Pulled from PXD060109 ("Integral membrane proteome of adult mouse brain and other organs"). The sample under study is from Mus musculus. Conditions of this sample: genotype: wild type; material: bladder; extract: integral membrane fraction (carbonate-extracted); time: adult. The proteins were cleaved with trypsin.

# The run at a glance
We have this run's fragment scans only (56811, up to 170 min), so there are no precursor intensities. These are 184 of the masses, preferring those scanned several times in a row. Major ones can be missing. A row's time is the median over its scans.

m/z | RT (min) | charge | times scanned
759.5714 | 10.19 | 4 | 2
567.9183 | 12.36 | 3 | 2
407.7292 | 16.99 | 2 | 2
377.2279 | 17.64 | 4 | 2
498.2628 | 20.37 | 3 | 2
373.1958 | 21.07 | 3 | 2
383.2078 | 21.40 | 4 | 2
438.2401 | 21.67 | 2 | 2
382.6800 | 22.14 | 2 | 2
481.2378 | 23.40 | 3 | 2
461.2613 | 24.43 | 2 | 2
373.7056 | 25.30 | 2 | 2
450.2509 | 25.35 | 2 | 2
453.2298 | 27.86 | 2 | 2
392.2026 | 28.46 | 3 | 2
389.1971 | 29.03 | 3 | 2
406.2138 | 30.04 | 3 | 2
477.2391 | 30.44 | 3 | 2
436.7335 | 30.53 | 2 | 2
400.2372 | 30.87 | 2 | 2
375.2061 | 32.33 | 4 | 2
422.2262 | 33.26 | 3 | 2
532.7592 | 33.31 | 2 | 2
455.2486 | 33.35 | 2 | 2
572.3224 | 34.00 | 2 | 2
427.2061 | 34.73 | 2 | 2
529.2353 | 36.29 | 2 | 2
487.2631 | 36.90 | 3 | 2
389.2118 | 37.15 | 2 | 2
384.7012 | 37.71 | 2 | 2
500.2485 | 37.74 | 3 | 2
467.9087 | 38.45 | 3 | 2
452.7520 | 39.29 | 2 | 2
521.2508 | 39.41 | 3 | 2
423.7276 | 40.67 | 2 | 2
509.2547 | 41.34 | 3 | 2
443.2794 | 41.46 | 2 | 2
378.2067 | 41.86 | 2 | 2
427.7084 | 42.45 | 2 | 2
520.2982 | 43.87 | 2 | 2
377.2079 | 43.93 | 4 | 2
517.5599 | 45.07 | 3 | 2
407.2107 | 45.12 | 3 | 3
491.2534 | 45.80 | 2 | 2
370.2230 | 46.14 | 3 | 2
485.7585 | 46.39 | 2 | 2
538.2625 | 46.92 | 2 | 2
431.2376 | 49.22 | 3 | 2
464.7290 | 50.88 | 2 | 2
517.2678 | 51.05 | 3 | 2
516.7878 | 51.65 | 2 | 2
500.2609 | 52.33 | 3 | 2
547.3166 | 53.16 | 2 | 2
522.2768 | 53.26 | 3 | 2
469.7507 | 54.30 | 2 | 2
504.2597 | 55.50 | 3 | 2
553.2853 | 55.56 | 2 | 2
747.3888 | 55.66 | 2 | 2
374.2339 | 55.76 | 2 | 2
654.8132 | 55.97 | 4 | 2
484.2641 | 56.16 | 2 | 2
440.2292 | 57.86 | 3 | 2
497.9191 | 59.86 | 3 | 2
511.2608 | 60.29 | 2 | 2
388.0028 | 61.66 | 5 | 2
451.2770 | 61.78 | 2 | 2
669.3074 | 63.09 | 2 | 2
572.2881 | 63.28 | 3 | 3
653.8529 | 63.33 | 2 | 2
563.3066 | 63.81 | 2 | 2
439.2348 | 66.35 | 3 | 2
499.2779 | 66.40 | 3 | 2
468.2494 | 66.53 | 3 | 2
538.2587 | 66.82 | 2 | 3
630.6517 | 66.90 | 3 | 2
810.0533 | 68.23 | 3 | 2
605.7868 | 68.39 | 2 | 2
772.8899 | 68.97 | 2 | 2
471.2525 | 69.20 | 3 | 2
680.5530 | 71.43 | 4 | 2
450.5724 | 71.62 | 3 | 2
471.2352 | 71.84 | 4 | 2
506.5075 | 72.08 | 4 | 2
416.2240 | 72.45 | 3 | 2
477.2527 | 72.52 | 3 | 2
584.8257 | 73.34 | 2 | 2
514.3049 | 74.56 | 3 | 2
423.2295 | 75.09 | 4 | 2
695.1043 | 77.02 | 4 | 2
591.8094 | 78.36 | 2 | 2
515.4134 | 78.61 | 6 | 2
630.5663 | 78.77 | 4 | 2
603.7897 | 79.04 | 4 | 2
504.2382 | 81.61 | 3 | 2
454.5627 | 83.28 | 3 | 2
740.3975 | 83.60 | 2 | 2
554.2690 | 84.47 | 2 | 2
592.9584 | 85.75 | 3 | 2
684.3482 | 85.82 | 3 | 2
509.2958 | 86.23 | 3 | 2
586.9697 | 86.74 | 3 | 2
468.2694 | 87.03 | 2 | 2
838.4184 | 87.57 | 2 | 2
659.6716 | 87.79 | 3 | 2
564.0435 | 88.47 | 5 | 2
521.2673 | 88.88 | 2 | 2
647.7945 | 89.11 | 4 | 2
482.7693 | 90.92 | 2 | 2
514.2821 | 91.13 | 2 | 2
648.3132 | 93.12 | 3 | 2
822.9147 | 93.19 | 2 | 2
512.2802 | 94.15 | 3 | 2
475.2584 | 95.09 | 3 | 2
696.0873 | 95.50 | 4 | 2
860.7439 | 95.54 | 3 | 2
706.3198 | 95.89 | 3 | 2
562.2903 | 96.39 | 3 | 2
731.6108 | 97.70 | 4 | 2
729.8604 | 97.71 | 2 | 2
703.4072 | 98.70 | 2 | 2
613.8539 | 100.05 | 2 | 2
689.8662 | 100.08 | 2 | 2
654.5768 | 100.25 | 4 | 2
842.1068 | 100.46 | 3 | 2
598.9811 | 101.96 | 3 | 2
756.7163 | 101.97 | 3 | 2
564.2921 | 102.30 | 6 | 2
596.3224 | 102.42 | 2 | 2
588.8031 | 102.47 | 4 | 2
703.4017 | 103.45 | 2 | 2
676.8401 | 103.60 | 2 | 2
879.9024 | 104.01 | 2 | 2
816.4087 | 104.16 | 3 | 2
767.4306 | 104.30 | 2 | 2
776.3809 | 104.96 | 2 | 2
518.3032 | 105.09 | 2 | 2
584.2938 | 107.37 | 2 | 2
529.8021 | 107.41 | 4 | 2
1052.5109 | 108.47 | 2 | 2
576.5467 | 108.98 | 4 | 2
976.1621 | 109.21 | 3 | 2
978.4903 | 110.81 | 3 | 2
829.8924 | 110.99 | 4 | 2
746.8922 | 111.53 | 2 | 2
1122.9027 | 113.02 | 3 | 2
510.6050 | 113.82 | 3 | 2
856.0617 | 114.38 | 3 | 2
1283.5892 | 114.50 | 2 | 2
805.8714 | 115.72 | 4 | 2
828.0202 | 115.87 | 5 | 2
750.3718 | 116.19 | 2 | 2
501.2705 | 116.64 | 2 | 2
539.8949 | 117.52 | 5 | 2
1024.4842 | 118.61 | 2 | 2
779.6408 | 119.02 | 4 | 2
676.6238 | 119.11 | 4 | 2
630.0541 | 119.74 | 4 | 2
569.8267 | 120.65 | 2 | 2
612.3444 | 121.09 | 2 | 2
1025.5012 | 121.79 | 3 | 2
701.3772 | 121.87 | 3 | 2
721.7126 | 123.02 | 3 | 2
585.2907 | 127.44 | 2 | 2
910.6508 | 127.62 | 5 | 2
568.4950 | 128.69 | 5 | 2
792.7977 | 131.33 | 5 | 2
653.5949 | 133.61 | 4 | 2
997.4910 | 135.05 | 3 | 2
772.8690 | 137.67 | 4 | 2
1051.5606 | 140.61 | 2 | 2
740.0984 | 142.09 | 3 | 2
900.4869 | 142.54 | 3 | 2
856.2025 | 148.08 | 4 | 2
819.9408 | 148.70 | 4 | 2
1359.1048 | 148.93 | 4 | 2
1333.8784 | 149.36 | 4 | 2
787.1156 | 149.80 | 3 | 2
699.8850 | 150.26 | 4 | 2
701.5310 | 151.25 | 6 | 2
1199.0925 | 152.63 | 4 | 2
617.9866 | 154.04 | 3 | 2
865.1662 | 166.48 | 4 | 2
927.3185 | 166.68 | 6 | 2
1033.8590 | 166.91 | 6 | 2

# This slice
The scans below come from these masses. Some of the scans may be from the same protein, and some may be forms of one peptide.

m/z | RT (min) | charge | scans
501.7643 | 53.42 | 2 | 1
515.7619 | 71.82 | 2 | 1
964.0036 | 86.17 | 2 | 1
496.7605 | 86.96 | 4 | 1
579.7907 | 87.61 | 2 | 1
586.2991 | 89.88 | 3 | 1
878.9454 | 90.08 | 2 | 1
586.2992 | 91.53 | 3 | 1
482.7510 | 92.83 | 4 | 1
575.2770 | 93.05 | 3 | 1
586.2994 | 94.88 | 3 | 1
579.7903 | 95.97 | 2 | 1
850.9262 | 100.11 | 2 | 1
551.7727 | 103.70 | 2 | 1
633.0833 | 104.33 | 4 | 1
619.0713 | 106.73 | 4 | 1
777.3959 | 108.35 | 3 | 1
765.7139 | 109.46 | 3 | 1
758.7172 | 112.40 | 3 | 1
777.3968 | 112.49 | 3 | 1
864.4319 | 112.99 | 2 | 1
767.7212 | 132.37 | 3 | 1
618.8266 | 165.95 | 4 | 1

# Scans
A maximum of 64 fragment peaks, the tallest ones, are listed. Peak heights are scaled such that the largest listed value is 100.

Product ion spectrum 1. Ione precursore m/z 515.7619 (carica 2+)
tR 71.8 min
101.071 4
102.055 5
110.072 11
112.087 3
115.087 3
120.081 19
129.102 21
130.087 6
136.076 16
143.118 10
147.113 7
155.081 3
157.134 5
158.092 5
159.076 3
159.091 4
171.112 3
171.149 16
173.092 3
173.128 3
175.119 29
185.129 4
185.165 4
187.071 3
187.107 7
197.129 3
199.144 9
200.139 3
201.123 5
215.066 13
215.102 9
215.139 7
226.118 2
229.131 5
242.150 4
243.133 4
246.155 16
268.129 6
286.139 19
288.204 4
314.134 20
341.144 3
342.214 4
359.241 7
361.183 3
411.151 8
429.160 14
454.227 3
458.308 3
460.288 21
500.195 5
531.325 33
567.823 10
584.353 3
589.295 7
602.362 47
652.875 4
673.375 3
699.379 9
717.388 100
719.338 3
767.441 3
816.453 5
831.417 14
Peak identities:
* 175.12 = y1 +R
* 246.16 = y2 +A
* 359.24 = y3 +L
* 460.29 = y4 +T
* 531.33 = y5 +A
* 602.36 = y6 +A
* 717.39 = y7 +D
* 816.45 = y8 +V
* 215.07 = b2 +(fo)-AD
* 314.13 = b3 +V
* 429.16 = b4 +D
* 500.20 = b5 +A
* 158.09 = y1-NH3
* 229.13 = y2-NH3
* 342.21 = y3-NH3
* 584.35 = y6-H2O
* 699.38 = y7-H2O
* 411.15 = b4-H2O
* 187.07 = a2
* 286.14 = a3
* 155.08 = int. AT-H2O
* 157.13 = int. LA-CO
* 173.09 = int. AT
* 185.13 = int. LA
* 187.11 = int. DV-CO
* 197.13 = int. TL-H2O
* 215.10 = int. DV
* 215.14 = int. TL
* 112.09 = Imm-R-NH3
Proposed peptide: (fo)-ADVDAATLAR
Confidence: 0.90
Protein: Desmin (Des, P31001)

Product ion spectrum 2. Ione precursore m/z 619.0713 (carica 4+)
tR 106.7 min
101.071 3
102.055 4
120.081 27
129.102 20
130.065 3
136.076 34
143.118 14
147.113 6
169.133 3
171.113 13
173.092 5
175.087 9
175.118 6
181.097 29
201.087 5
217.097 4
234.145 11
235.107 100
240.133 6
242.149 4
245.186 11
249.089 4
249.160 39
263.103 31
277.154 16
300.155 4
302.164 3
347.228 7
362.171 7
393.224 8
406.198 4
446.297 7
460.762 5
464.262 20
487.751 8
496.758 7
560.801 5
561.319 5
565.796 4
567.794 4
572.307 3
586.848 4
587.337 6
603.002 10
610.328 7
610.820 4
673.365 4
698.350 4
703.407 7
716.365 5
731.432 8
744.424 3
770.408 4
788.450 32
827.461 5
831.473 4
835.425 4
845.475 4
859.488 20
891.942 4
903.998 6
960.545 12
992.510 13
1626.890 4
Peak identities:
* 175.12 = y1 +R
* 393.22 = y3 +AF
* 464.26 = y4 +A
* 770.41 = b13²⁺
* 891.94 = b15²⁺ +EN
* 277.15 = b5-H2O²⁺
* 101.07 = Imm-Q
* 102.06 = Imm-E
* 120.08 = Imm-F
Proposed peptide: AKLQ(deam)EEIQLREEAENNLAAFR
Confidence: 0.20
Next best: AKLQEEIQ(deam)LREEAENNLAAFR (confidence 0.15); AKLQEEIQLREEAEN(deam)NLAAFR (confidence 0.10)
Protein: Desmin (Des, P31001), if the peptide is right

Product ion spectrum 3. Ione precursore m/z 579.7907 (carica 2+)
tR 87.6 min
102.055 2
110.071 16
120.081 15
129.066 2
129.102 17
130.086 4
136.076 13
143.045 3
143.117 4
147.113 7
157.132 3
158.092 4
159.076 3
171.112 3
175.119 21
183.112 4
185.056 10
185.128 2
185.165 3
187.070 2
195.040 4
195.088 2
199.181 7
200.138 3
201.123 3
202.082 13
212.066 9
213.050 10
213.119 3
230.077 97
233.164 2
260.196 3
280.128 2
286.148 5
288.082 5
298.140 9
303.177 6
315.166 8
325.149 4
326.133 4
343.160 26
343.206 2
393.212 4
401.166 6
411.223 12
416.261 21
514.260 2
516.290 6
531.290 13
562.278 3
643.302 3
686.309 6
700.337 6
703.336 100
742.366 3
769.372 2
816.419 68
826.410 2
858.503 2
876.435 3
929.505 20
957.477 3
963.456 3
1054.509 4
Peak identities:
* 175.12 = y1 +R
* 303.18 = y2 +Q
* 416.26 = y3 +L
* 531.29 = y4 +D
* 703.34 = y5 +D(cam)
* 816.42 = y6 +I
* 929.51 = y7 +L
* 230.08 = b2 +DN
* 343.16 = b3 +L
* 158.09 = y1-NH3
* 286.15 = y2-NH3
* 514.26 = y4-NH3
* 686.31 = y5-NH3
* 212.07 = b2-H2O
* 213.05 = b2-NH3
* 325.15 = b3-H2O
* 326.13 = b3-NH3
* 202.08 = a2
* 315.17 = a3
* 288.08 = int. D(cam)D
* 401.17 = int. ID(cam)D
Proposed peptide: DNLID(cam)DLQR
Confidence: 0.75
Protein: Desmin (Des, P31001), if the peptide is right

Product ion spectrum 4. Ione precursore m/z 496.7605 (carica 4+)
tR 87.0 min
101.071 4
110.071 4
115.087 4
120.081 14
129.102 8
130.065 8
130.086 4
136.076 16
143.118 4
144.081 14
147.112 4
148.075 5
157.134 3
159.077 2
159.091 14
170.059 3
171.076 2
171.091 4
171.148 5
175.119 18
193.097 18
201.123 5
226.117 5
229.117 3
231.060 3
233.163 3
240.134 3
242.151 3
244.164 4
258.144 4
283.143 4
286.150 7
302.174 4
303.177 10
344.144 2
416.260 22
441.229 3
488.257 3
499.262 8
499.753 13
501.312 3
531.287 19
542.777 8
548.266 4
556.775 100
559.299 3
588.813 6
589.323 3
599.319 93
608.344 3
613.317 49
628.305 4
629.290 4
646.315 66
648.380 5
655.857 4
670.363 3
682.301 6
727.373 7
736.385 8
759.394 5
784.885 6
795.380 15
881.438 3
Peak identities:
* 175.12 = y1 +R
* 303.18 = y2 +Q
* 416.26 = y3 +L
* 531.29 = y4 +D
* 646.32 = y5 +D
* 759.39 = y6 +I
* 499.26 = b4
* 727.37 = b6 +VE
* 499.75 = b8²⁺ +RD
* 556.78 = b9²⁺ +N
* 613.32 = b10²⁺ +L
* 784.89 = b13²⁺ +IDD
* 286.15 = y2-NH3
* 628.31 = y5-H2O
* 629.29 = y5-NH3
* 548.27 = b9-NH3²⁺
* 101.07 = a1
* 201.12 = int. VE-CO
* 229.12 = int. VE
* 231.06 = int. DD
* 242.15 = int. LQ
* 344.14 = int. DVE
Proposed peptide: (cam)-ARVDVERDNLIDDLQR
Confidence: 0.45
Next best: ARVD(cam)VERDNLIDDLQR (confidence 0.25)
Protein: Desmin (Des, P31001), if the peptide is right

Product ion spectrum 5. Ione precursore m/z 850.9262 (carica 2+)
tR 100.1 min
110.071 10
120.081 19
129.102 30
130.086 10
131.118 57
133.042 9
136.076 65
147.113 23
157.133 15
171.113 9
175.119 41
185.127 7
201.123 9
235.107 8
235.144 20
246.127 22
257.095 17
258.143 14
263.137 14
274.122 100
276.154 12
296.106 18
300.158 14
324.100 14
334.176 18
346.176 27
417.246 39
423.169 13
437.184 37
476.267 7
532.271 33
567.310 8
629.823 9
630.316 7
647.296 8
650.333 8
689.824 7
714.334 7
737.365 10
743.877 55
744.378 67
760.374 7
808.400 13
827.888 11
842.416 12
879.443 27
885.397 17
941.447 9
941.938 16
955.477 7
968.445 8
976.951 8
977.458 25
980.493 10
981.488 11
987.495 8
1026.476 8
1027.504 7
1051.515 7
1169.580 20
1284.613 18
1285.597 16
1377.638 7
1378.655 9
Peak identities:
* 175.12 = y1 +R
* 417.25 = y3 +LQ(deam)
* 532.27 = y4 +D
* 647.30 = y5 +D
* 760.37 = y6 +I
* 987.50 = y8 +NL
* 629.82 = y10²⁺ +RD
* 743.88 = y12²⁺ +VE
* 714.33 = b6
* 1169.58 = b10
* 1284.61 = b11 +D
* 842.42 = precursor-NH3²⁺
* 744.38 = y12²⁺ isotope
Proposed peptide: VDVERDNLIDDLQ(deam)R
Confidence: 0.98
Protein: Desmin (Des, P31001)

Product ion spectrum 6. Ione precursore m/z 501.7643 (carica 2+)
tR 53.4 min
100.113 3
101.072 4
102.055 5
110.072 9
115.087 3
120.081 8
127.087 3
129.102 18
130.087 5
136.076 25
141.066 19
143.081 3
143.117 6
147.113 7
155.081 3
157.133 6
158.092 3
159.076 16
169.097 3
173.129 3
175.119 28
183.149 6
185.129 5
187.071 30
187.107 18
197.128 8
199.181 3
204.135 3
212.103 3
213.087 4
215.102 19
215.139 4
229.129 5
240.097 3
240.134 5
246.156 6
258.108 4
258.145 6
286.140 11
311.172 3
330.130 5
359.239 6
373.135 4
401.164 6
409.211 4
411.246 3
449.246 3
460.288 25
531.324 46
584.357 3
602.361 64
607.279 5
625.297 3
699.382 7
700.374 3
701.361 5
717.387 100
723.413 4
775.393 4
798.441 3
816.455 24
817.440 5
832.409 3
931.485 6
Against scan 1, the neutral mass is about 28.00 Da lighter. The peaks in common include scan 1's y1, y2, y3, y4, y5, y6, y7 and y8. Moved by the same mass: that scan's b2 to 187.07, b3 to 286.14, b4 to 401.16.
Peak identities:
* 175.12 = y1 +R
* 246.16 = y2 +A
* 359.24 = y3 +L
* 460.29 = y4 +T
* 531.32 = y5 +A
* 602.36 = y6 +A
* 717.39 = y7 +D
* 816.46 = y8 +V
* 931.49 = y9 +D
* 187.07 = b2 +AD
* 286.14 = b3 +V
* 401.16 = b4 +D
* 158.09 = y1-NH3
* 229.13 = y2-NH3
* 584.36 = y6-H2O
* 699.38 = y7-H2O
* 798.44 = y8-H2O
* 159.08 = a2
* 258.15 = a3
* 115.09 = int. AA-CO
* 143.08 = int. AA
* 157.13 = int. LA-CO
* 185.13 = int. LA
* 187.11 = int. DV-CO
* 197.13 = int. TL-H2O
* 215.10 = int. DV
* 215.14 = int. TL
* 258.11 = int. DAA
* 330.13 = int. DVD
Proposed peptide: ADVDAATLAR
Confidence: 0.99
Protein: Desmin (Des, P31001)

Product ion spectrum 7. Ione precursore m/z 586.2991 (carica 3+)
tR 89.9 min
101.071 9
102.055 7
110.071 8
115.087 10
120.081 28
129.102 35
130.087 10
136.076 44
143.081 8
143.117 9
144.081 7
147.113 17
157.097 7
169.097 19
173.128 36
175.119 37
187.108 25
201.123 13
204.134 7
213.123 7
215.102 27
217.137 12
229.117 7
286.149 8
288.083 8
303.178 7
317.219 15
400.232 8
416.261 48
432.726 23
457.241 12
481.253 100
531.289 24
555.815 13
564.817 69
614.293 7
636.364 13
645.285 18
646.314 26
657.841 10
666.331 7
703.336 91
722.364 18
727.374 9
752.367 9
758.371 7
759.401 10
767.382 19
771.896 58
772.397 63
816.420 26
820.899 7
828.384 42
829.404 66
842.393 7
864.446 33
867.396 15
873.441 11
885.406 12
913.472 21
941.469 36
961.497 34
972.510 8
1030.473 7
Compared with scan 5, this peptide measures about 56.04 Da heavier. Shared peaks include that scan's y1. Shifted by that mass, divided by the ion's charge: scan 5's y5 to 703.34, y6 to 816.42, y10²⁺ to 657.84, y12²⁺ to 771.90.
Peak identities:
* 175.12 = y1 +R
* 303.18 = y2 +Q
* 416.26 = y3 +L
* 531.29 = y4 +D
* 703.34 = y5 +D(cam)
* 816.42 = y6 +I
* 657.84 = y10²⁺
* 722.36 = y11²⁺ +E
* 771.90 = y12²⁺ +V
* 829.40 = y13²⁺ +D
* 215.10 = b2 +VD
* 828.38 = b7
* 941.47 = b8 +L
* 286.15 = y2-NH3
* 820.90 = y13-NH3²⁺
* 187.11 = a2
* 913.47 = a8
* 101.07 = Imm-Q
* 102.06 = Imm-E
* 772.40 = y12²⁺ isotope
Proposed peptide: VDVERDNLID(cam)DLQR
Confidence: 0.70
Protein: Desmin (Des, P31001), if the peptide is right

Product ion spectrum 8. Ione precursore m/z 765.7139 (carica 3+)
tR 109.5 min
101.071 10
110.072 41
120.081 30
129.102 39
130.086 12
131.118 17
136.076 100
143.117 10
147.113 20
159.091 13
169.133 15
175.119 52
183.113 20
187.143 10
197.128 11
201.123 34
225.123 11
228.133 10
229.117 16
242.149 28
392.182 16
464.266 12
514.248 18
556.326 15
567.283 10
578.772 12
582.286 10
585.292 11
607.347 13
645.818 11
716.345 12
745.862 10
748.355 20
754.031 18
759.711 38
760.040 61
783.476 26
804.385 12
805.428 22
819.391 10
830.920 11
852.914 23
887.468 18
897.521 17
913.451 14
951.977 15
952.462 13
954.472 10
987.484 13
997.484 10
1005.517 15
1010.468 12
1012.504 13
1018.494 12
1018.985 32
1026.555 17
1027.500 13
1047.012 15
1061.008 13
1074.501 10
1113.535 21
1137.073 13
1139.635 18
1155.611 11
Peak identities:
* 175.12 = y1 +R
* 464.27 = y4 +AAF
* 805.43 = y7 +NNL
* 1005.52 = y9 +AE
* 830.92 = y14²⁺
* 887.47 = y15²⁺ +I
* 1027.50 = y17²⁺ +E(na)E
* 242.15 = b2 +LQ
* 645.82 = b10²⁺
* 745.86 = b12²⁺ +AE
* 951.98 = b16²⁺
* 987.48 = b17²⁺ +A
* 1061.01 = b18²⁺ +F
* 1018.49 = y17-H2O²⁺
* 1018.99 = y17-NH3²⁺
* 225.12 = b2-NH3
* 759.71 = precursor-H2O³⁺
* 760.04 = precursor-NH3³⁺
* 101.07 = Imm-Q
* 120.08 = Imm-F
Proposed peptide: LQEEIQLREEAENNLAAFR + a sodium ion in place of a proton (+21.982 Da) (site open)
Confidence: 0.90
Protein: Desmin (Des, P31001)

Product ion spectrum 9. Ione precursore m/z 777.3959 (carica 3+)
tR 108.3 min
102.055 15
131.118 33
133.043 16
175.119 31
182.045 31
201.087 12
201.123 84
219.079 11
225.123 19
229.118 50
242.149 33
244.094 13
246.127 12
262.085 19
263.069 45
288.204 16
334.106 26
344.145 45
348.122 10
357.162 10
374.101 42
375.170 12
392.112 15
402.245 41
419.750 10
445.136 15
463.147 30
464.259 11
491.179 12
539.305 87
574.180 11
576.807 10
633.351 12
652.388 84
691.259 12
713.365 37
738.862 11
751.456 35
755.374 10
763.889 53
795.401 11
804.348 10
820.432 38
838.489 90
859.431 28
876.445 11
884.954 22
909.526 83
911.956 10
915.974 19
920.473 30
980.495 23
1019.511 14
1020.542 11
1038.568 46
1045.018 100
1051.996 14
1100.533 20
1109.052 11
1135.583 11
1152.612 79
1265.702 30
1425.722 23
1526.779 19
Peak identities:
* 175.12 = y1 +R
* 464.26 = y4 +AAF
* 738.86 = y12²⁺
* 795.40 = y13²⁺ +L
* 859.43 = y14²⁺ +Q
* 915.97 = y15²⁺ +I
* 980.50 = y16²⁺ +E
* 1045.02 = y17²⁺ +E
* 1109.05 = y18²⁺ +Q
* 242.15 = b2 +LQ
* 1100.53 = y18-NH3²⁺
* 225.12 = b2-NH3
* 102.06 = Imm-E
Proposed peptide: LQEEIQLRE(cam)EAENNLAAFR
Confidence: 0.25
Next best: LQEEIQLREE(cam)AENNLAAFR (confidence 0.25); LQEEIQLREEAE(cam)NNLAAFR (confidence 0.20)
Protein: Desmin (Des, P31001), if the peptide is right

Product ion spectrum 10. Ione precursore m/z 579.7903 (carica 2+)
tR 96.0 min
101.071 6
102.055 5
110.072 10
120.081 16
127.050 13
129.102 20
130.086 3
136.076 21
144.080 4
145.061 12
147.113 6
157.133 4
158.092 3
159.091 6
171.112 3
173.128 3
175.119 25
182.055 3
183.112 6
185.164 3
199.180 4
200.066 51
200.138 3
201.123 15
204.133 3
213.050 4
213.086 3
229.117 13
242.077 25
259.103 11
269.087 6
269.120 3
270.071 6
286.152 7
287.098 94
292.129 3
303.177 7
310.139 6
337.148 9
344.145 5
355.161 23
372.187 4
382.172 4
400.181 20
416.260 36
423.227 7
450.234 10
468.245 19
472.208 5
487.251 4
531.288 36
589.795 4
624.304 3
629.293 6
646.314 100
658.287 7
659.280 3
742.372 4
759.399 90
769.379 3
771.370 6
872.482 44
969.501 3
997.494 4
Peak identities:
* 175.12 = y1 +R
* 303.18 = y2 +Q
* 416.26 = y3 +L
* 531.29 = y4 +D
* 646.31 = y5 +D
* 759.40 = y6 +I
* 872.48 = y7 +L
* 287.10 = b2 +D(cam)N
* 400.18 = b3 +L
* 158.09 = y1-NH3
* 286.15 = y2-NH3
* 629.29 = y5-NH3
* 742.37 = y6-NH3
* 969.50 = y8-NH3
* 269.09 = b2-H2O
* 270.07 = b2-NH3
* 382.17 = b3-H2O
* 145.06 = a1
* 259.10 = a2
* 372.19 = a3
* 201.12 = int. ID-CO
* 229.12 = int. ID
* 344.15 = int. IDD
* 101.07 = Imm-Q
Proposed peptide: D(cam)NLIDDLQR
Confidence: 0.45
Next best: (cam)-DNLIDDLQR (confidence 0.30)
Protein: Desmin (Des, P31001), if the peptide is right

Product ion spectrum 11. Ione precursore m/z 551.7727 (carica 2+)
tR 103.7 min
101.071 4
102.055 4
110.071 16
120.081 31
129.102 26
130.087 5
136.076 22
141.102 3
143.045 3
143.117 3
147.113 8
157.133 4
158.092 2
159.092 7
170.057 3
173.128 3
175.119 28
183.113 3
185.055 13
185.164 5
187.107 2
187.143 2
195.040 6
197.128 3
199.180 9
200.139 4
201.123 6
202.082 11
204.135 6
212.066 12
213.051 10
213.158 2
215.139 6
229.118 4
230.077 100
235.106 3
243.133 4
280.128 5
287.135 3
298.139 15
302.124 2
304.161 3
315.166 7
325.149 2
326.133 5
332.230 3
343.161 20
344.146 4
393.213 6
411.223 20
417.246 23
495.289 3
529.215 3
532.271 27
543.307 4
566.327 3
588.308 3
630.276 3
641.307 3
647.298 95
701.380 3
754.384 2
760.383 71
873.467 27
Relative to scan 5, the neutral mass is about 598.31 Da lighter. Shared peaks include scan 5's y1, y3, y4, y5 and y6.
Peak identities:
* 175.12 = y1 +R
* 304.16 = y2 +Q(deam)
* 417.25 = y3 +L
* 532.27 = y4 +D
* 647.30 = y5 +D
* 760.38 = y6 +I
* 873.47 = y7 +L
* 230.08 = b2 +DN
* 343.16 = b3 +L
* 158.09 = y1-NH3
* 287.14 = y2-NH3
* 630.28 = y5-NH3
* 212.07 = b2-H2O
* 213.05 = b2-NH3
* 325.15 = b3-H2O
* 326.13 = b3-NH3
* 202.08 = a2
* 315.17 = a3
* 201.12 = int. ID-CO
* 215.14 = int. LQ(deam)-CO
* 229.12 = int. ID
* 243.13 = int. LQ(deam)
* 344.15 = int. IDD
Proposed peptide: DNLIDDLQ(deam)R
Confidence: 0.99
Protein: Desmin (Des, P31001)

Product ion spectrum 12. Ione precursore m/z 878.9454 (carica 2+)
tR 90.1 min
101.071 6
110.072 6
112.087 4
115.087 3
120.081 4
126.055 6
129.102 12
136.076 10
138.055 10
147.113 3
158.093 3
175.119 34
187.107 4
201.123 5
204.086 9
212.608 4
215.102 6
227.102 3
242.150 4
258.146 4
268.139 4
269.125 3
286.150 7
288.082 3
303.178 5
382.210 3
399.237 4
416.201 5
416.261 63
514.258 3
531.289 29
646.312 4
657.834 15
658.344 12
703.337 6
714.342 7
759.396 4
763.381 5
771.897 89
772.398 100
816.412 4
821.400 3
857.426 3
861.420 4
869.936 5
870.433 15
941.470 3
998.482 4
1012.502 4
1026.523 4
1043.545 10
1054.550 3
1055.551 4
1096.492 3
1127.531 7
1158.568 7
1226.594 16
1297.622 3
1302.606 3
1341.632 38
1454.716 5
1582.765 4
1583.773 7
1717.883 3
Relative to scan 5, the neutral mass is about 56.04 Da heavier. Shared peaks include that scan's b6 and y1. Shifted by that mass, divided by the ion's charge: that scan's y5 to 703.34, y6 to 816.41, y8 to 1043.55, y10²⁺ to 657.83, y12²⁺ to 771.90.
Peak identities:
* 175.12 = y1 +R
* 303.18 = y2 +Q
* 416.26 = y3 +L
* 531.29 = y4 +D
* 703.34 = y5 +D(cam)
* 816.41 = y6 +I
* 1043.55 = y8 +NL
* 1158.57 = y9 +D
* 657.83 = y10²⁺ +R
* 771.90 = y12²⁺ +VE
* 215.10 = b2 +VD
* 714.34 = b6
* 941.47 = b8 +NL
* 1054.55 = b9 +I
* 1226.59 = b10 +D(cam)
* 1341.63 = b11 +D
* 1454.72 = b12 +L
* 1582.77 = b13 +Q
* 158.09 = y1-NH3
* 286.15 = y2-NH3
* 399.24 = y3-NH3
* 514.26 = y4-NH3
* 1026.52 = y8-NH3
* 763.38 = y12-NH3²⁺
* 187.11 = a2
* 869.94 = precursor-H2O²⁺
* 870.43 = precursor-NH3²⁺
* 242.15 = int. LQ
* 288.08 = int. D(cam)D
* 101.07 = Imm-Q
* 112.09 = Imm-R-NH3
* 772.40 = y12²⁺ isotope
* 1055.55 = b9 isotope
* 1583.77 = b13 isotope
Proposed peptide: VDVERDNLID(cam)DLQR
Confidence: 0.90
Protein: Desmin (Des, P31001)

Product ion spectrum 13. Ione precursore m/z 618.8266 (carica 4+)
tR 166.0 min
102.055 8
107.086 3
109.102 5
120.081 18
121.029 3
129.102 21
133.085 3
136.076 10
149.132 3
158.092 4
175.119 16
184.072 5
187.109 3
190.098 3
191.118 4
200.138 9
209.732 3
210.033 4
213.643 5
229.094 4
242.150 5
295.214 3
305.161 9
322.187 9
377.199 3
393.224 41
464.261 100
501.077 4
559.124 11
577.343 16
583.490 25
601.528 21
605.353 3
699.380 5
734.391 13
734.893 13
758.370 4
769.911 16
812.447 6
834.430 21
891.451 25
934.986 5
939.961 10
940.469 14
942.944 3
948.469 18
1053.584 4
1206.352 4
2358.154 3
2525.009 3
Against scan 8, the neutral mass is about 177.16 Da heavier. The peaks in common include that scan's y1 and y4. Moved by the same mass, divided by the ion's charge: that scan's b10²⁺ to 734.39 (b12²⁺ here), b12²⁺ to 834.43 (b14²⁺ here).
Peak identities:
* 175.12 = y1 +R
* 322.19 = y2 +F
* 393.22 = y3 +A
* 464.26 = y4 +A
* 577.34 = y5 +L
* 200.14 = b2 +AK
* 812.45 = b7
* 1053.58 = b9 +QL
* 605.35 = b10²⁺ +R
* 734.39 = b12²⁺ +EE
* 769.91 = b13²⁺ +A
* 834.43 = b14²⁺ +E
* 891.45 = b15²⁺ +N
* 948.47 = b16²⁺ +N
* 158.09 = y1-NH3
* 305.16 = y2-NH3
* 758.37 = y13-NH3²⁺
* 295.21 = b3-H2O
* 939.96 = b16-NH3²⁺
* 229.09 = int. NN
* 242.15 = int. LQ
* 102.06 = Imm-E
* 120.08 = Imm-F
* 734.89 = b12²⁺ isotope
* 940.47 = b16-NH3²⁺ isotope
Proposed peptide: AKLQEEIQLREEAENNLAAFR
Confidence: 0.99
Protein: Desmin (Des, P31001)

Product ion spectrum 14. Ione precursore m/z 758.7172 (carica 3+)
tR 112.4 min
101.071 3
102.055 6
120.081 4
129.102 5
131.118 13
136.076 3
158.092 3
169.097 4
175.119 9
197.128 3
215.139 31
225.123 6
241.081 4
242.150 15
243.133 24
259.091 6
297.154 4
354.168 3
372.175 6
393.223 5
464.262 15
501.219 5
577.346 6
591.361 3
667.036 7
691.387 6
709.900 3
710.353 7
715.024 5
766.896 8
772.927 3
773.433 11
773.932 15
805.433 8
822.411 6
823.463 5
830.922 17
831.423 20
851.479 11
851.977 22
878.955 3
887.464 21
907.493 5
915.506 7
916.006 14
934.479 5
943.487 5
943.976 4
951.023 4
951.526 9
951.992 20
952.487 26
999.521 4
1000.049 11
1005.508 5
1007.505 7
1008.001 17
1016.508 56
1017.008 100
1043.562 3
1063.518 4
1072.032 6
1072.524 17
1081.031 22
Against scan 8, the neutral mass is about 20.99 Da lighter. The peaks in common include scan 8's y1, y4, y7, y9, y14²⁺ and y15²⁺.
Peak identities:
* 175.12 = y1 +R
* 393.22 = y3 +AF
* 464.26 = y4 +A
* 577.35 = y5 +L
* 691.39 = y6 +N
* 805.43 = y7 +N
* 934.48 = y8 +E
* 1005.51 = y9 +A
* 710.35 = y12²⁺ +REE
* 766.90 = y13²⁺ +L
* 830.92 = y14²⁺ +Q
* 887.46 = y15²⁺ +I
* 951.99 = y16²⁺ +E
* 1016.51 = y17²⁺ +E
* 1081.03 = y18²⁺ +Q(deam)
* 243.13 = b2 +LQ(deam)
* 372.18 = b3 +E
* 501.22 = b4 +E
* 158.09 = y1-NH3
* 822.41 = y14-NH3²⁺
* 878.96 = y15-NH3²⁺
* 1007.51 = y17-H2O²⁺
* 1008.00 = y17-NH3²⁺
* 1072.03 = y18-H2O²⁺
* 1072.52 = y18-NH3²⁺
* 225.12 = b2-H2O
* 354.17 = b3-H2O
* 215.14 = a2
* 241.08 = int. Q(deam)E-H2O
* 242.15 = int. IQ
* 259.09 = int. Q(deam)E
* 101.07 = Imm-Q
* 102.06 = Imm-E
* 120.08 = Imm-F
* 831.42 = y14²⁺ isotope
* 952.49 = y16²⁺ isotope
* 1017.01 = y17²⁺ isotope
Proposed peptide: LQ(deam)EEIQLREEAENNLAAFR
Confidence: 0.95
Protein: Desmin (Des, P31001)

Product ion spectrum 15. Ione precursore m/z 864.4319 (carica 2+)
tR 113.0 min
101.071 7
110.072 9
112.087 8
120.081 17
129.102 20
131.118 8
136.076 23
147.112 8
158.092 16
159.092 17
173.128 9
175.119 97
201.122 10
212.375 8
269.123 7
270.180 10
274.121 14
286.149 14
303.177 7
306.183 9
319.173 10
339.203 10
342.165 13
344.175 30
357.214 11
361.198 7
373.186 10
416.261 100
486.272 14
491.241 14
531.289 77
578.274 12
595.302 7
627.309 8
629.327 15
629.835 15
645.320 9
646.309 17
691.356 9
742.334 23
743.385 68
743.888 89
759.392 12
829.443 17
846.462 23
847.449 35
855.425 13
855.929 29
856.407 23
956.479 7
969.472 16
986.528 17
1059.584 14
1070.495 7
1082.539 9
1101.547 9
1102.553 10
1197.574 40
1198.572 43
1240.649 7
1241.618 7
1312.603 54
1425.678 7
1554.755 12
Against scan 12, the neutral mass is about 29.03 Da lighter. Recurring here: that scan's y1, y2, y3 and y4. Shifted by that mass: scan 12's b10 to 1197.57, b11 to 1312.60, b12 to 1425.68.
Peak identities:
* 175.12 = y1 +R
* 303.18 = y2 +Q
* 416.26 = y3 +L
* 531.29 = y4 +D
* 646.31 = y5 +D
* 759.39 = y6 +I
* 986.53 = y8 +NL
* 1101.55 = y9 +D
* 629.33 = y10²⁺ +R
* 743.39 = y12²⁺ +VE
* 342.17 = b3 +(fo)-VDV
* 627.31 = b5 +ER
* 742.33 = b6 +D
* 969.47 = b8 +NL
* 1082.54 = b9 +I
* 1197.57 = b10 +D
* 1312.60 = b11 +D
* 1425.68 = b12 +L
* 158.09 = y1-NH3
* 286.15 = y2-NH3
* 855.43 = precursor-H2O²⁺
* 855.93 = precursor-NH3²⁺
* 101.07 = Imm-Q
* 112.09 = Imm-R-NH3
* 629.84 = y10²⁺ isotope
* 743.89 = y12²⁺ isotope
* 1102.55 = y9 isotope
* 1198.57 = b10 isotope
Proposed peptide: (fo)-VDVERDNLIDDLQR
Confidence: 0.85
Protein: Desmin (Des, P31001)

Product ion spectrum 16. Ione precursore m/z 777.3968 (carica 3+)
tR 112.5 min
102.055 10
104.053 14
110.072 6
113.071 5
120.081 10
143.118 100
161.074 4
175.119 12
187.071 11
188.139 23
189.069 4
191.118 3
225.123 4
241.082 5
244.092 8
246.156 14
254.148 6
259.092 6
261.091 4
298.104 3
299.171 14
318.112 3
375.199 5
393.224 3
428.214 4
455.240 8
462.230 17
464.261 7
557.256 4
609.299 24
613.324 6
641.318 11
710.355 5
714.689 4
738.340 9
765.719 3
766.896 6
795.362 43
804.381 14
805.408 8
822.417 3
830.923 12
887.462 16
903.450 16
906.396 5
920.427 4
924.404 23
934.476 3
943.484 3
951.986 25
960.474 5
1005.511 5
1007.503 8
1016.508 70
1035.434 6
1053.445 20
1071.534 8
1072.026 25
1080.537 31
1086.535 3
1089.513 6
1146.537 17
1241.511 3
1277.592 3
Against scan 8, this peptide measures about 35.05 Da heavier. The peaks in common include scan 8's y1, y4, y9, y14²⁺ and y15²⁺.
Peak identities:
* 175.12 = y1 +R
* 393.22 = y3 +AF
* 464.26 = y4 +A
* 934.48 = y8
* 1005.51 = y9 +A
* 710.36 = y12²⁺ +REE
* 766.90 = y13²⁺ +L
* 830.92 = y14²⁺ +Q
* 887.46 = y15²⁺ +I
* 951.99 = y16²⁺ +E
* 1016.51 = y17²⁺ +E
* 1080.54 = y18²⁺ +Q
* 299.17 = b2 +(cam)-LQ
* 428.21 = b3 +E
* 557.26 = b4 +E
* 822.42 = y14-NH3²⁺
* 1007.50 = y17-H2O²⁺
* 1071.53 = y18-H2O²⁺
* 1072.03 = y18-NH3²⁺
* 960.47 = b16-H2O²⁺
* 143.12 = a1
* 241.08 = int. EE-H2O
* 244.09 = int. EN
* 259.09 = int. EE
* 102.06 = Imm-E
* 120.08 = Imm-F
Proposed peptide: (cam)-LQEEIQLREEAENNLAAFR
Confidence: 0.85
Protein: Desmin (Des, P31001)

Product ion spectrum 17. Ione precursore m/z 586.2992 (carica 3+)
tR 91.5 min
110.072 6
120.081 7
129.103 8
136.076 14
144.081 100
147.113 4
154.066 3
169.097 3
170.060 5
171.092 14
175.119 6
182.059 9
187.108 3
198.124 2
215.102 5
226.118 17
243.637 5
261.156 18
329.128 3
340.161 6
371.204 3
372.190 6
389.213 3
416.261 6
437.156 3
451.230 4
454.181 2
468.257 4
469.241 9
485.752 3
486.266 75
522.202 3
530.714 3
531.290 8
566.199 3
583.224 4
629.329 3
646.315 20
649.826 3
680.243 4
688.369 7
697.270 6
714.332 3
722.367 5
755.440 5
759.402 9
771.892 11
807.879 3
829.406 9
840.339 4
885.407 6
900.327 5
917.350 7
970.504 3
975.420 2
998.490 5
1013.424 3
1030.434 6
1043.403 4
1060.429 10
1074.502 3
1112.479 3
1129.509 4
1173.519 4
Same neutral mass as scan 12, at another charge. A modification may sit on another residue here, which would move the fragments between the two sites. Recurring here: that scan's b2, y1, y3, y4 and y12²⁺.
Peak identities:
* 175.12 = y1 +R
* 416.26 = y3 +LQ
* 531.29 = y4 +D
* 646.32 = y5 +D
* 759.40 = y6 +I
* 629.33 = y10²⁺
* 722.37 = y11²⁺ +E(cam)
* 771.89 = y12²⁺ +V
* 829.41 = y13²⁺ +D
* 215.10 = b2 +VD
* 885.41 = b7
* 998.49 = b8 +L
* 187.11 = a2
Proposed peptide: VDVE(cam)RDNLIDDLQR
Confidence: 0.65
Next best: VDVERD(cam)NLIDDLQR (confidence 0.05)
Protein: Desmin (Des, P31001), if the peptide is right

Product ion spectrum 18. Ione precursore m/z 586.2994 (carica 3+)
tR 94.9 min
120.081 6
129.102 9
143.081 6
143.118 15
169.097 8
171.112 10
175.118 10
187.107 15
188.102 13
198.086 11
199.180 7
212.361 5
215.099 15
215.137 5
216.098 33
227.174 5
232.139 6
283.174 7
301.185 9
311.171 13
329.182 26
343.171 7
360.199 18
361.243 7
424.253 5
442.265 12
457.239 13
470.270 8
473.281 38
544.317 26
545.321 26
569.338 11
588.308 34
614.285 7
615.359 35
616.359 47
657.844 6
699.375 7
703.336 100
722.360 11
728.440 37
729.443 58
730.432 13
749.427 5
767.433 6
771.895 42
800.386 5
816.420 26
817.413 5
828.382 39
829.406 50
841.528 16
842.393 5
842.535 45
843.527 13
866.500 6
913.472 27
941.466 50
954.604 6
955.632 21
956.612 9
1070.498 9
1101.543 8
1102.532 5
Peak identities: no assignments
Proposed peptide: no reliable match

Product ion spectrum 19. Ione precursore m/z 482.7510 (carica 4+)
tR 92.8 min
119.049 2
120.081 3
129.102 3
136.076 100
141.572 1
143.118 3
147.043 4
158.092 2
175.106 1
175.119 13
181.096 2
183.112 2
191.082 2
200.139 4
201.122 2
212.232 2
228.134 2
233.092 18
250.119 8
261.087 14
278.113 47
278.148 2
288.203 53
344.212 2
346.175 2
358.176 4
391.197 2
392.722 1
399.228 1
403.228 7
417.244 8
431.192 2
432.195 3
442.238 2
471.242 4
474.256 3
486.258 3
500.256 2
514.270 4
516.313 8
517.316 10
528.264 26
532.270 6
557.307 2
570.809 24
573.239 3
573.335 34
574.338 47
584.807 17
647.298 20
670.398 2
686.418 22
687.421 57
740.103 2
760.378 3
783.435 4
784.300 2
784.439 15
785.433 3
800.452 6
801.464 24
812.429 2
Compared with scan 5, this peptide measures about 227.14 Da heavier. Shared peaks include scan 5's y1, y3, y4, y5 and y6.
Peak identities:
* 175.12 = y1 +R
* 417.24 = y3 +LQ(deam)
* 532.27 = y4 +D
* 647.30 = y5 +D
* 760.38 = y6 +I
* 442.24 = b4
* 471.24 = b8²⁺
* 528.26 = b9²⁺ +N
* 584.81 = b10²⁺ +L
* 158.09 = y1-NH3
Proposed peptide: ARVDVERDNLIDDLQ(deam)R
Confidence: 0.98
Protein: Desmin (Des, P31001)

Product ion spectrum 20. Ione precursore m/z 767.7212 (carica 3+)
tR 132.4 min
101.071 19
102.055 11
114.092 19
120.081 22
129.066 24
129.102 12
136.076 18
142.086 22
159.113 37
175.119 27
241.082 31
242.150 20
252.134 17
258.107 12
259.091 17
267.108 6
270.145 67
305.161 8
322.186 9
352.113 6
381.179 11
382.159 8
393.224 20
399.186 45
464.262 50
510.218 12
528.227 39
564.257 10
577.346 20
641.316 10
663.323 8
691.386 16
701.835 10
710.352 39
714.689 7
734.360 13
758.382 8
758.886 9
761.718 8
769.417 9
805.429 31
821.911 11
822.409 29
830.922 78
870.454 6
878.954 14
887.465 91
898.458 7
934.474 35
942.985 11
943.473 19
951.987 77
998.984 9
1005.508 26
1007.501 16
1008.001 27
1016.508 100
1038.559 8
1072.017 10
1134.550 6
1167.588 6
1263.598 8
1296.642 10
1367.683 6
Compared with scan 16, this peptide measures about 29.03 Da lighter. The peaks in common include that scan's y4, y8, y9, y12²⁺, y14²⁺, y15²⁺, y16²⁺ and y17²⁺. Shifted by that mass: scan 16's b2 to 270.15, b3 to 399.19, b4 to 528.23.
Peak identities:
* 175.12 = y1 +R
* 322.19 = y2 +F
* 393.22 = y3 +A
* 464.26 = y4 +A
* 577.35 = y5 +L
* 691.39 = y6 +N
* 805.43 = y7 +N
* 934.47 = y8 +E
* 1005.51 = y9 +A
* 1134.55 = y10 +E
* 1263.60 = y11 +E
* 710.35 = y12²⁺ +R
* 830.92 = y14²⁺ +QL
* 887.47 = y15²⁺ +I
* 951.99 = y16²⁺ +E
* 1016.51 = y17²⁺ +E
* 142.09 = b1 +(fo)-L
* 270.15 = b2 +Q
* 399.19 = b3 +E
* 528.23 = b4 +E
* 641.32 = b5 +I
* 1038.56 = b8 +QLR
* 1167.59 = b9 +E
* 1296.64 = b10 +E
* 1367.68 = b11 +A
* 305.16 = y2-NH3
* 701.84 = y12-NH3²⁺
* 758.38 = y13-NH3²⁺
* 821.91 = y14-H2O²⁺
* 822.41 = y14-NH3²⁺
* 878.95 = y15-NH3²⁺
* 942.99 = y16-H2O²⁺
* 943.47 = y16-NH3²⁺
* 1007.50 = y17-H2O²⁺
* 1008.00 = y17-NH3²⁺
* 1072.02 = y18-NH3²⁺
* 252.13 = b2-H2O
* 381.18 = b3-H2O
* 382.16 = b3-NH3
* 510.22 = b4-H2O
* 114.09 = a1
* 242.15 = a2
* 761.72 = precursor-H2O³⁺
* 241.08 = int. EE-H2O
* 258.11 = int. QE
* 259.09 = int. EE
* 101.07 = Imm-Q
* 102.06 = Imm-E
* 120.08 = Imm-F
* 758.89 = y13-NH3²⁺ isotope
Proposed peptide: (fo)-LQEEIQLREEAENNLAAFR
Confidence: 0.90
Protein: Desmin (Des, P31001)

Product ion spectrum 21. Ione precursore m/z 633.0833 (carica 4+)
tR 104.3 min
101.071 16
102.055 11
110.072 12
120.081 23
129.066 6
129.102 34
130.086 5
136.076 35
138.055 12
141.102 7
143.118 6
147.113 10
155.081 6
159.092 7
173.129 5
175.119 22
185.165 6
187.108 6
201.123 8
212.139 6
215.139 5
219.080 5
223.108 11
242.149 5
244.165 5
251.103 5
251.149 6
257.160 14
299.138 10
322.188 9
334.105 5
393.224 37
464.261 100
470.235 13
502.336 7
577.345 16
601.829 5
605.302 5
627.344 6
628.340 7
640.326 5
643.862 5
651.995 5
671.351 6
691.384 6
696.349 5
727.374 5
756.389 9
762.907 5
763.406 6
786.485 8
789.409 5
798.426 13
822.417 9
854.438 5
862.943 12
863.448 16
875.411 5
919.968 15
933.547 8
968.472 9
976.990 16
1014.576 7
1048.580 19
Compared with scan 13, the neutral mass is about 57.03 Da heavier. Recurring here: scan 13's y1, y2, y3, y4 and y5. Shifted by that mass, divided by the ion's charge: scan 13's b2 to 257.16, b12²⁺ to 762.91, b13²⁺ to 798.43, b14²⁺ to 862.94, b15²⁺ to 919.97.
Peak identities:
* 175.12 = y1 +R
* 322.19 = y2 +F
* 393.22 = y3 +A
* 464.26 = y4 +A
* 577.35 = y5 +L
* 691.38 = y6 +N
* 129.07 = b1 +(cam)-A
* 257.16 = b2 +K
* 627.34 = b5 +LQE
* 756.39 = b6 +E
* 762.91 = b12²⁺
* 798.43 = b13²⁺ +A
* 862.94 = b14²⁺ +E
* 919.97 = b15²⁺ +N
* 976.99 = b16²⁺ +N
* 822.42 = y14-NH3²⁺
* 120.08 = b2-H2O²⁺
* 854.44 = b14-NH3²⁺
* 968.47 = b16-NH3²⁺
* 101.07 = a1
* 242.15 = int. LQ
* 102.06 = Imm-E
* 763.41 = b12²⁺ isotope
* 863.45 = b14²⁺ isotope
Proposed peptide: (cam)-AKLQEEIQLREEAENNLAAFR
Confidence: 0.65
Next best: AK(cam)LQEEIQLREEAENNLAAFR (confidence 0.25)
Protein: Desmin (Des, P31001)

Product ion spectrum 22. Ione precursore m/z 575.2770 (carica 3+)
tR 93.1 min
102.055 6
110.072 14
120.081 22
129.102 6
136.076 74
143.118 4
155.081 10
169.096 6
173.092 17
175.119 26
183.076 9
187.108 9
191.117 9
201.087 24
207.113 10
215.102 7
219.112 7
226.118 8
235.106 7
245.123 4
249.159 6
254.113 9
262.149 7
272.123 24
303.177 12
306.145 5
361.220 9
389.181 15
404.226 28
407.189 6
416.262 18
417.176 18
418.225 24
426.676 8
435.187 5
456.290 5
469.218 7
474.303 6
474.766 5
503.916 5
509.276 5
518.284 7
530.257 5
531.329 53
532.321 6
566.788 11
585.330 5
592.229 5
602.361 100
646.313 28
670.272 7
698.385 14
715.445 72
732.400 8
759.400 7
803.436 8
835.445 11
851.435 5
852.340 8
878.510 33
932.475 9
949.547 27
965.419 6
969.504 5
Peak identities:
* 175.12 = y1 +R
* 303.18 = y2 +Q
* 416.26 = y3 +L
* 646.31 = y5 +DD
* 759.40 = y6 +I
* 215.10 = b2 +VD
* 852.34 = b7
* 426.68 = b7²⁺
* 965.42 = b8 +L
* 969.50 = y8-NH3
* 187.11 = a2
* 102.06 = Imm-E
Proposed peptide: VDVERDNLIDDLQR plus an aluminium ion in place of three protons (+23.958 Da), site not determined
Confidence: 0.40
Protein: Desmin (Des, P31001), if the peptide is right

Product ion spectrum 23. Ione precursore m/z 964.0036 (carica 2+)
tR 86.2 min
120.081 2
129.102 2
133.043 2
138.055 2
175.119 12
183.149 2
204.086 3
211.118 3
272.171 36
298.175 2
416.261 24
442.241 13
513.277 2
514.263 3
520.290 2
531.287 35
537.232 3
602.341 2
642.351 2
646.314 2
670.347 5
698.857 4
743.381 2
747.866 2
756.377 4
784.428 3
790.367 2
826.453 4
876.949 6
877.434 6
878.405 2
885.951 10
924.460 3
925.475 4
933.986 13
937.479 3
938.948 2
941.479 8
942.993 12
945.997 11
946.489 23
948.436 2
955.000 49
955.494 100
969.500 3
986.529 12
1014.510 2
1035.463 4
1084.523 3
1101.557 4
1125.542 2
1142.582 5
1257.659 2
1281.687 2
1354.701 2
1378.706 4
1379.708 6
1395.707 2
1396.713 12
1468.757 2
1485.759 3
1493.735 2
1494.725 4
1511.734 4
Compared with scan 19, the neutral mass is about 0.98 Da lighter. The peaks in common include that scan's b4 and y1. Shifted by that mass: that scan's y3 to 416.26, y4 to 531.29, y5 to 646.31.
Peak identities:
* 175.12 = y1 +R
* 416.26 = y3 +LQ
* 531.29 = y4 +D
* 646.31 = y5 +D
* 986.53 = y8 +NLI
* 1101.56 = y9 +D
* 1257.66 = y10 +R
* 1485.76 = y12 +VE
* 743.38 = y12²⁺
* 442.24 = b4
* 670.35 = b6 +VE
* 826.45 = b7 +R
* 941.48 = b8 +D
* 1281.69 = b11 +NLI
* 1396.71 = b12 +D
* 698.86 = b12²⁺
* 1511.73 = b13 +D
* 756.38 = b13²⁺
* 876.95 = b15²⁺ +LQ
* 513.28 = y4-H2O
* 514.26 = y4-NH3
* 969.50 = y8-NH3
* 1084.52 = y9-NH3
* 1468.76 = y12-NH3
* 211.12 = b2-NH3
* 924.46 = b8-NH3
* 1378.71 = b12-H2O
* 1379.71 = b12-NH3
* 1493.74 = b13-H2O
* 1494.73 = b13-NH3
* 747.87 = b13-NH3²⁺
* 955.00 = precursor-H2O²⁺
* 955.49 = precursor-NH3²⁺
Proposed peptide: ARVDVERDNLIDDLQR
Confidence: 0.99
Protein: Desmin (Des, P31001)

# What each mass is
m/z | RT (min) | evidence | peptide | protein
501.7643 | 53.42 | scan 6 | ADVDAATLAR | Des
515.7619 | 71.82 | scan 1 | (fo)-ADVDAATLAR | Des
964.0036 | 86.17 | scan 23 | ARVDVERDNLIDDLQR | Des
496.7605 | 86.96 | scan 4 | (cam)-ARVDVERDNLIDDLQR (only a guess) | Des, if the peptide is right
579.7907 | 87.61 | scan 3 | DNLID(cam)DLQR (uncertain) | Des, if the peptide is right
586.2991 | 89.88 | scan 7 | VDVERDNLID(cam)DLQR (uncertain) | Des, if the peptide is right
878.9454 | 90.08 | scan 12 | VDVERDNLID(cam)DLQR | Des
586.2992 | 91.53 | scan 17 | VDVE(cam)RDNLIDDLQR (uncertain) | Des, if the peptide is right
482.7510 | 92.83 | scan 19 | ARVDVERDNLIDDLQ(deam)R | Des
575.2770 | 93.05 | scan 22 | VDVERDNLIDDLQR, carrying an aluminium ion in place of three protons (+23.958 Da) at an undetermined site (only a guess) | Des, if the peptide is right
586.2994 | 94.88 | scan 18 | no label | -
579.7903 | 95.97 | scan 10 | D(cam)NLIDDLQR (only a guess) | Des, if the peptide is right
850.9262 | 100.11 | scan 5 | VDVERDNLIDDLQ(deam)R | Des
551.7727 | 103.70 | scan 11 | DNLIDDLQ(deam)R | Des
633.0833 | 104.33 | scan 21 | (cam)-AKLQEEIQLREEAENNLAAFR (site uncertain) | Des
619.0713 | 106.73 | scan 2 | AKLQ(deam)EEIQLREEAENNLAAFR (only a guess) | Des, if the peptide is right
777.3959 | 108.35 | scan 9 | LQEEIQLRE(cam)EAENNLAAFR (only a guess) | Des, if the peptide is right
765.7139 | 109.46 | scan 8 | LQEEIQLREEAENNLAAFR with a sodium ion in place of a proton (+21.982 Da); the site is not settled | Des
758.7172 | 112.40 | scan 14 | LQ(deam)EEIQLREEAENNLAAFR | Des
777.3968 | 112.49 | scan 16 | (cam)-LQEEIQLREEAENNLAAFR | Des
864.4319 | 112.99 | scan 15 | (fo)-VDVERDNLIDDLQR | Des
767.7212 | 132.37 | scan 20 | (fo)-LQEEIQLREEAENNLAAFR | Des
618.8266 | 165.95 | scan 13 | AKLQEEIQLREEAENNLAAFR | Des

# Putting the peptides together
- Scans 1, 5, 6, 8, 11, 12, 13, 14, 15, 16, 19, 20, 21 and 23: 6 peptides of Desmin (Des, P31001). These scans cover residues 173-188 and 191-221 of its 469 residues. Scans 2, 3, 4, 7, 9, 10, 17 and 22 may belong here too.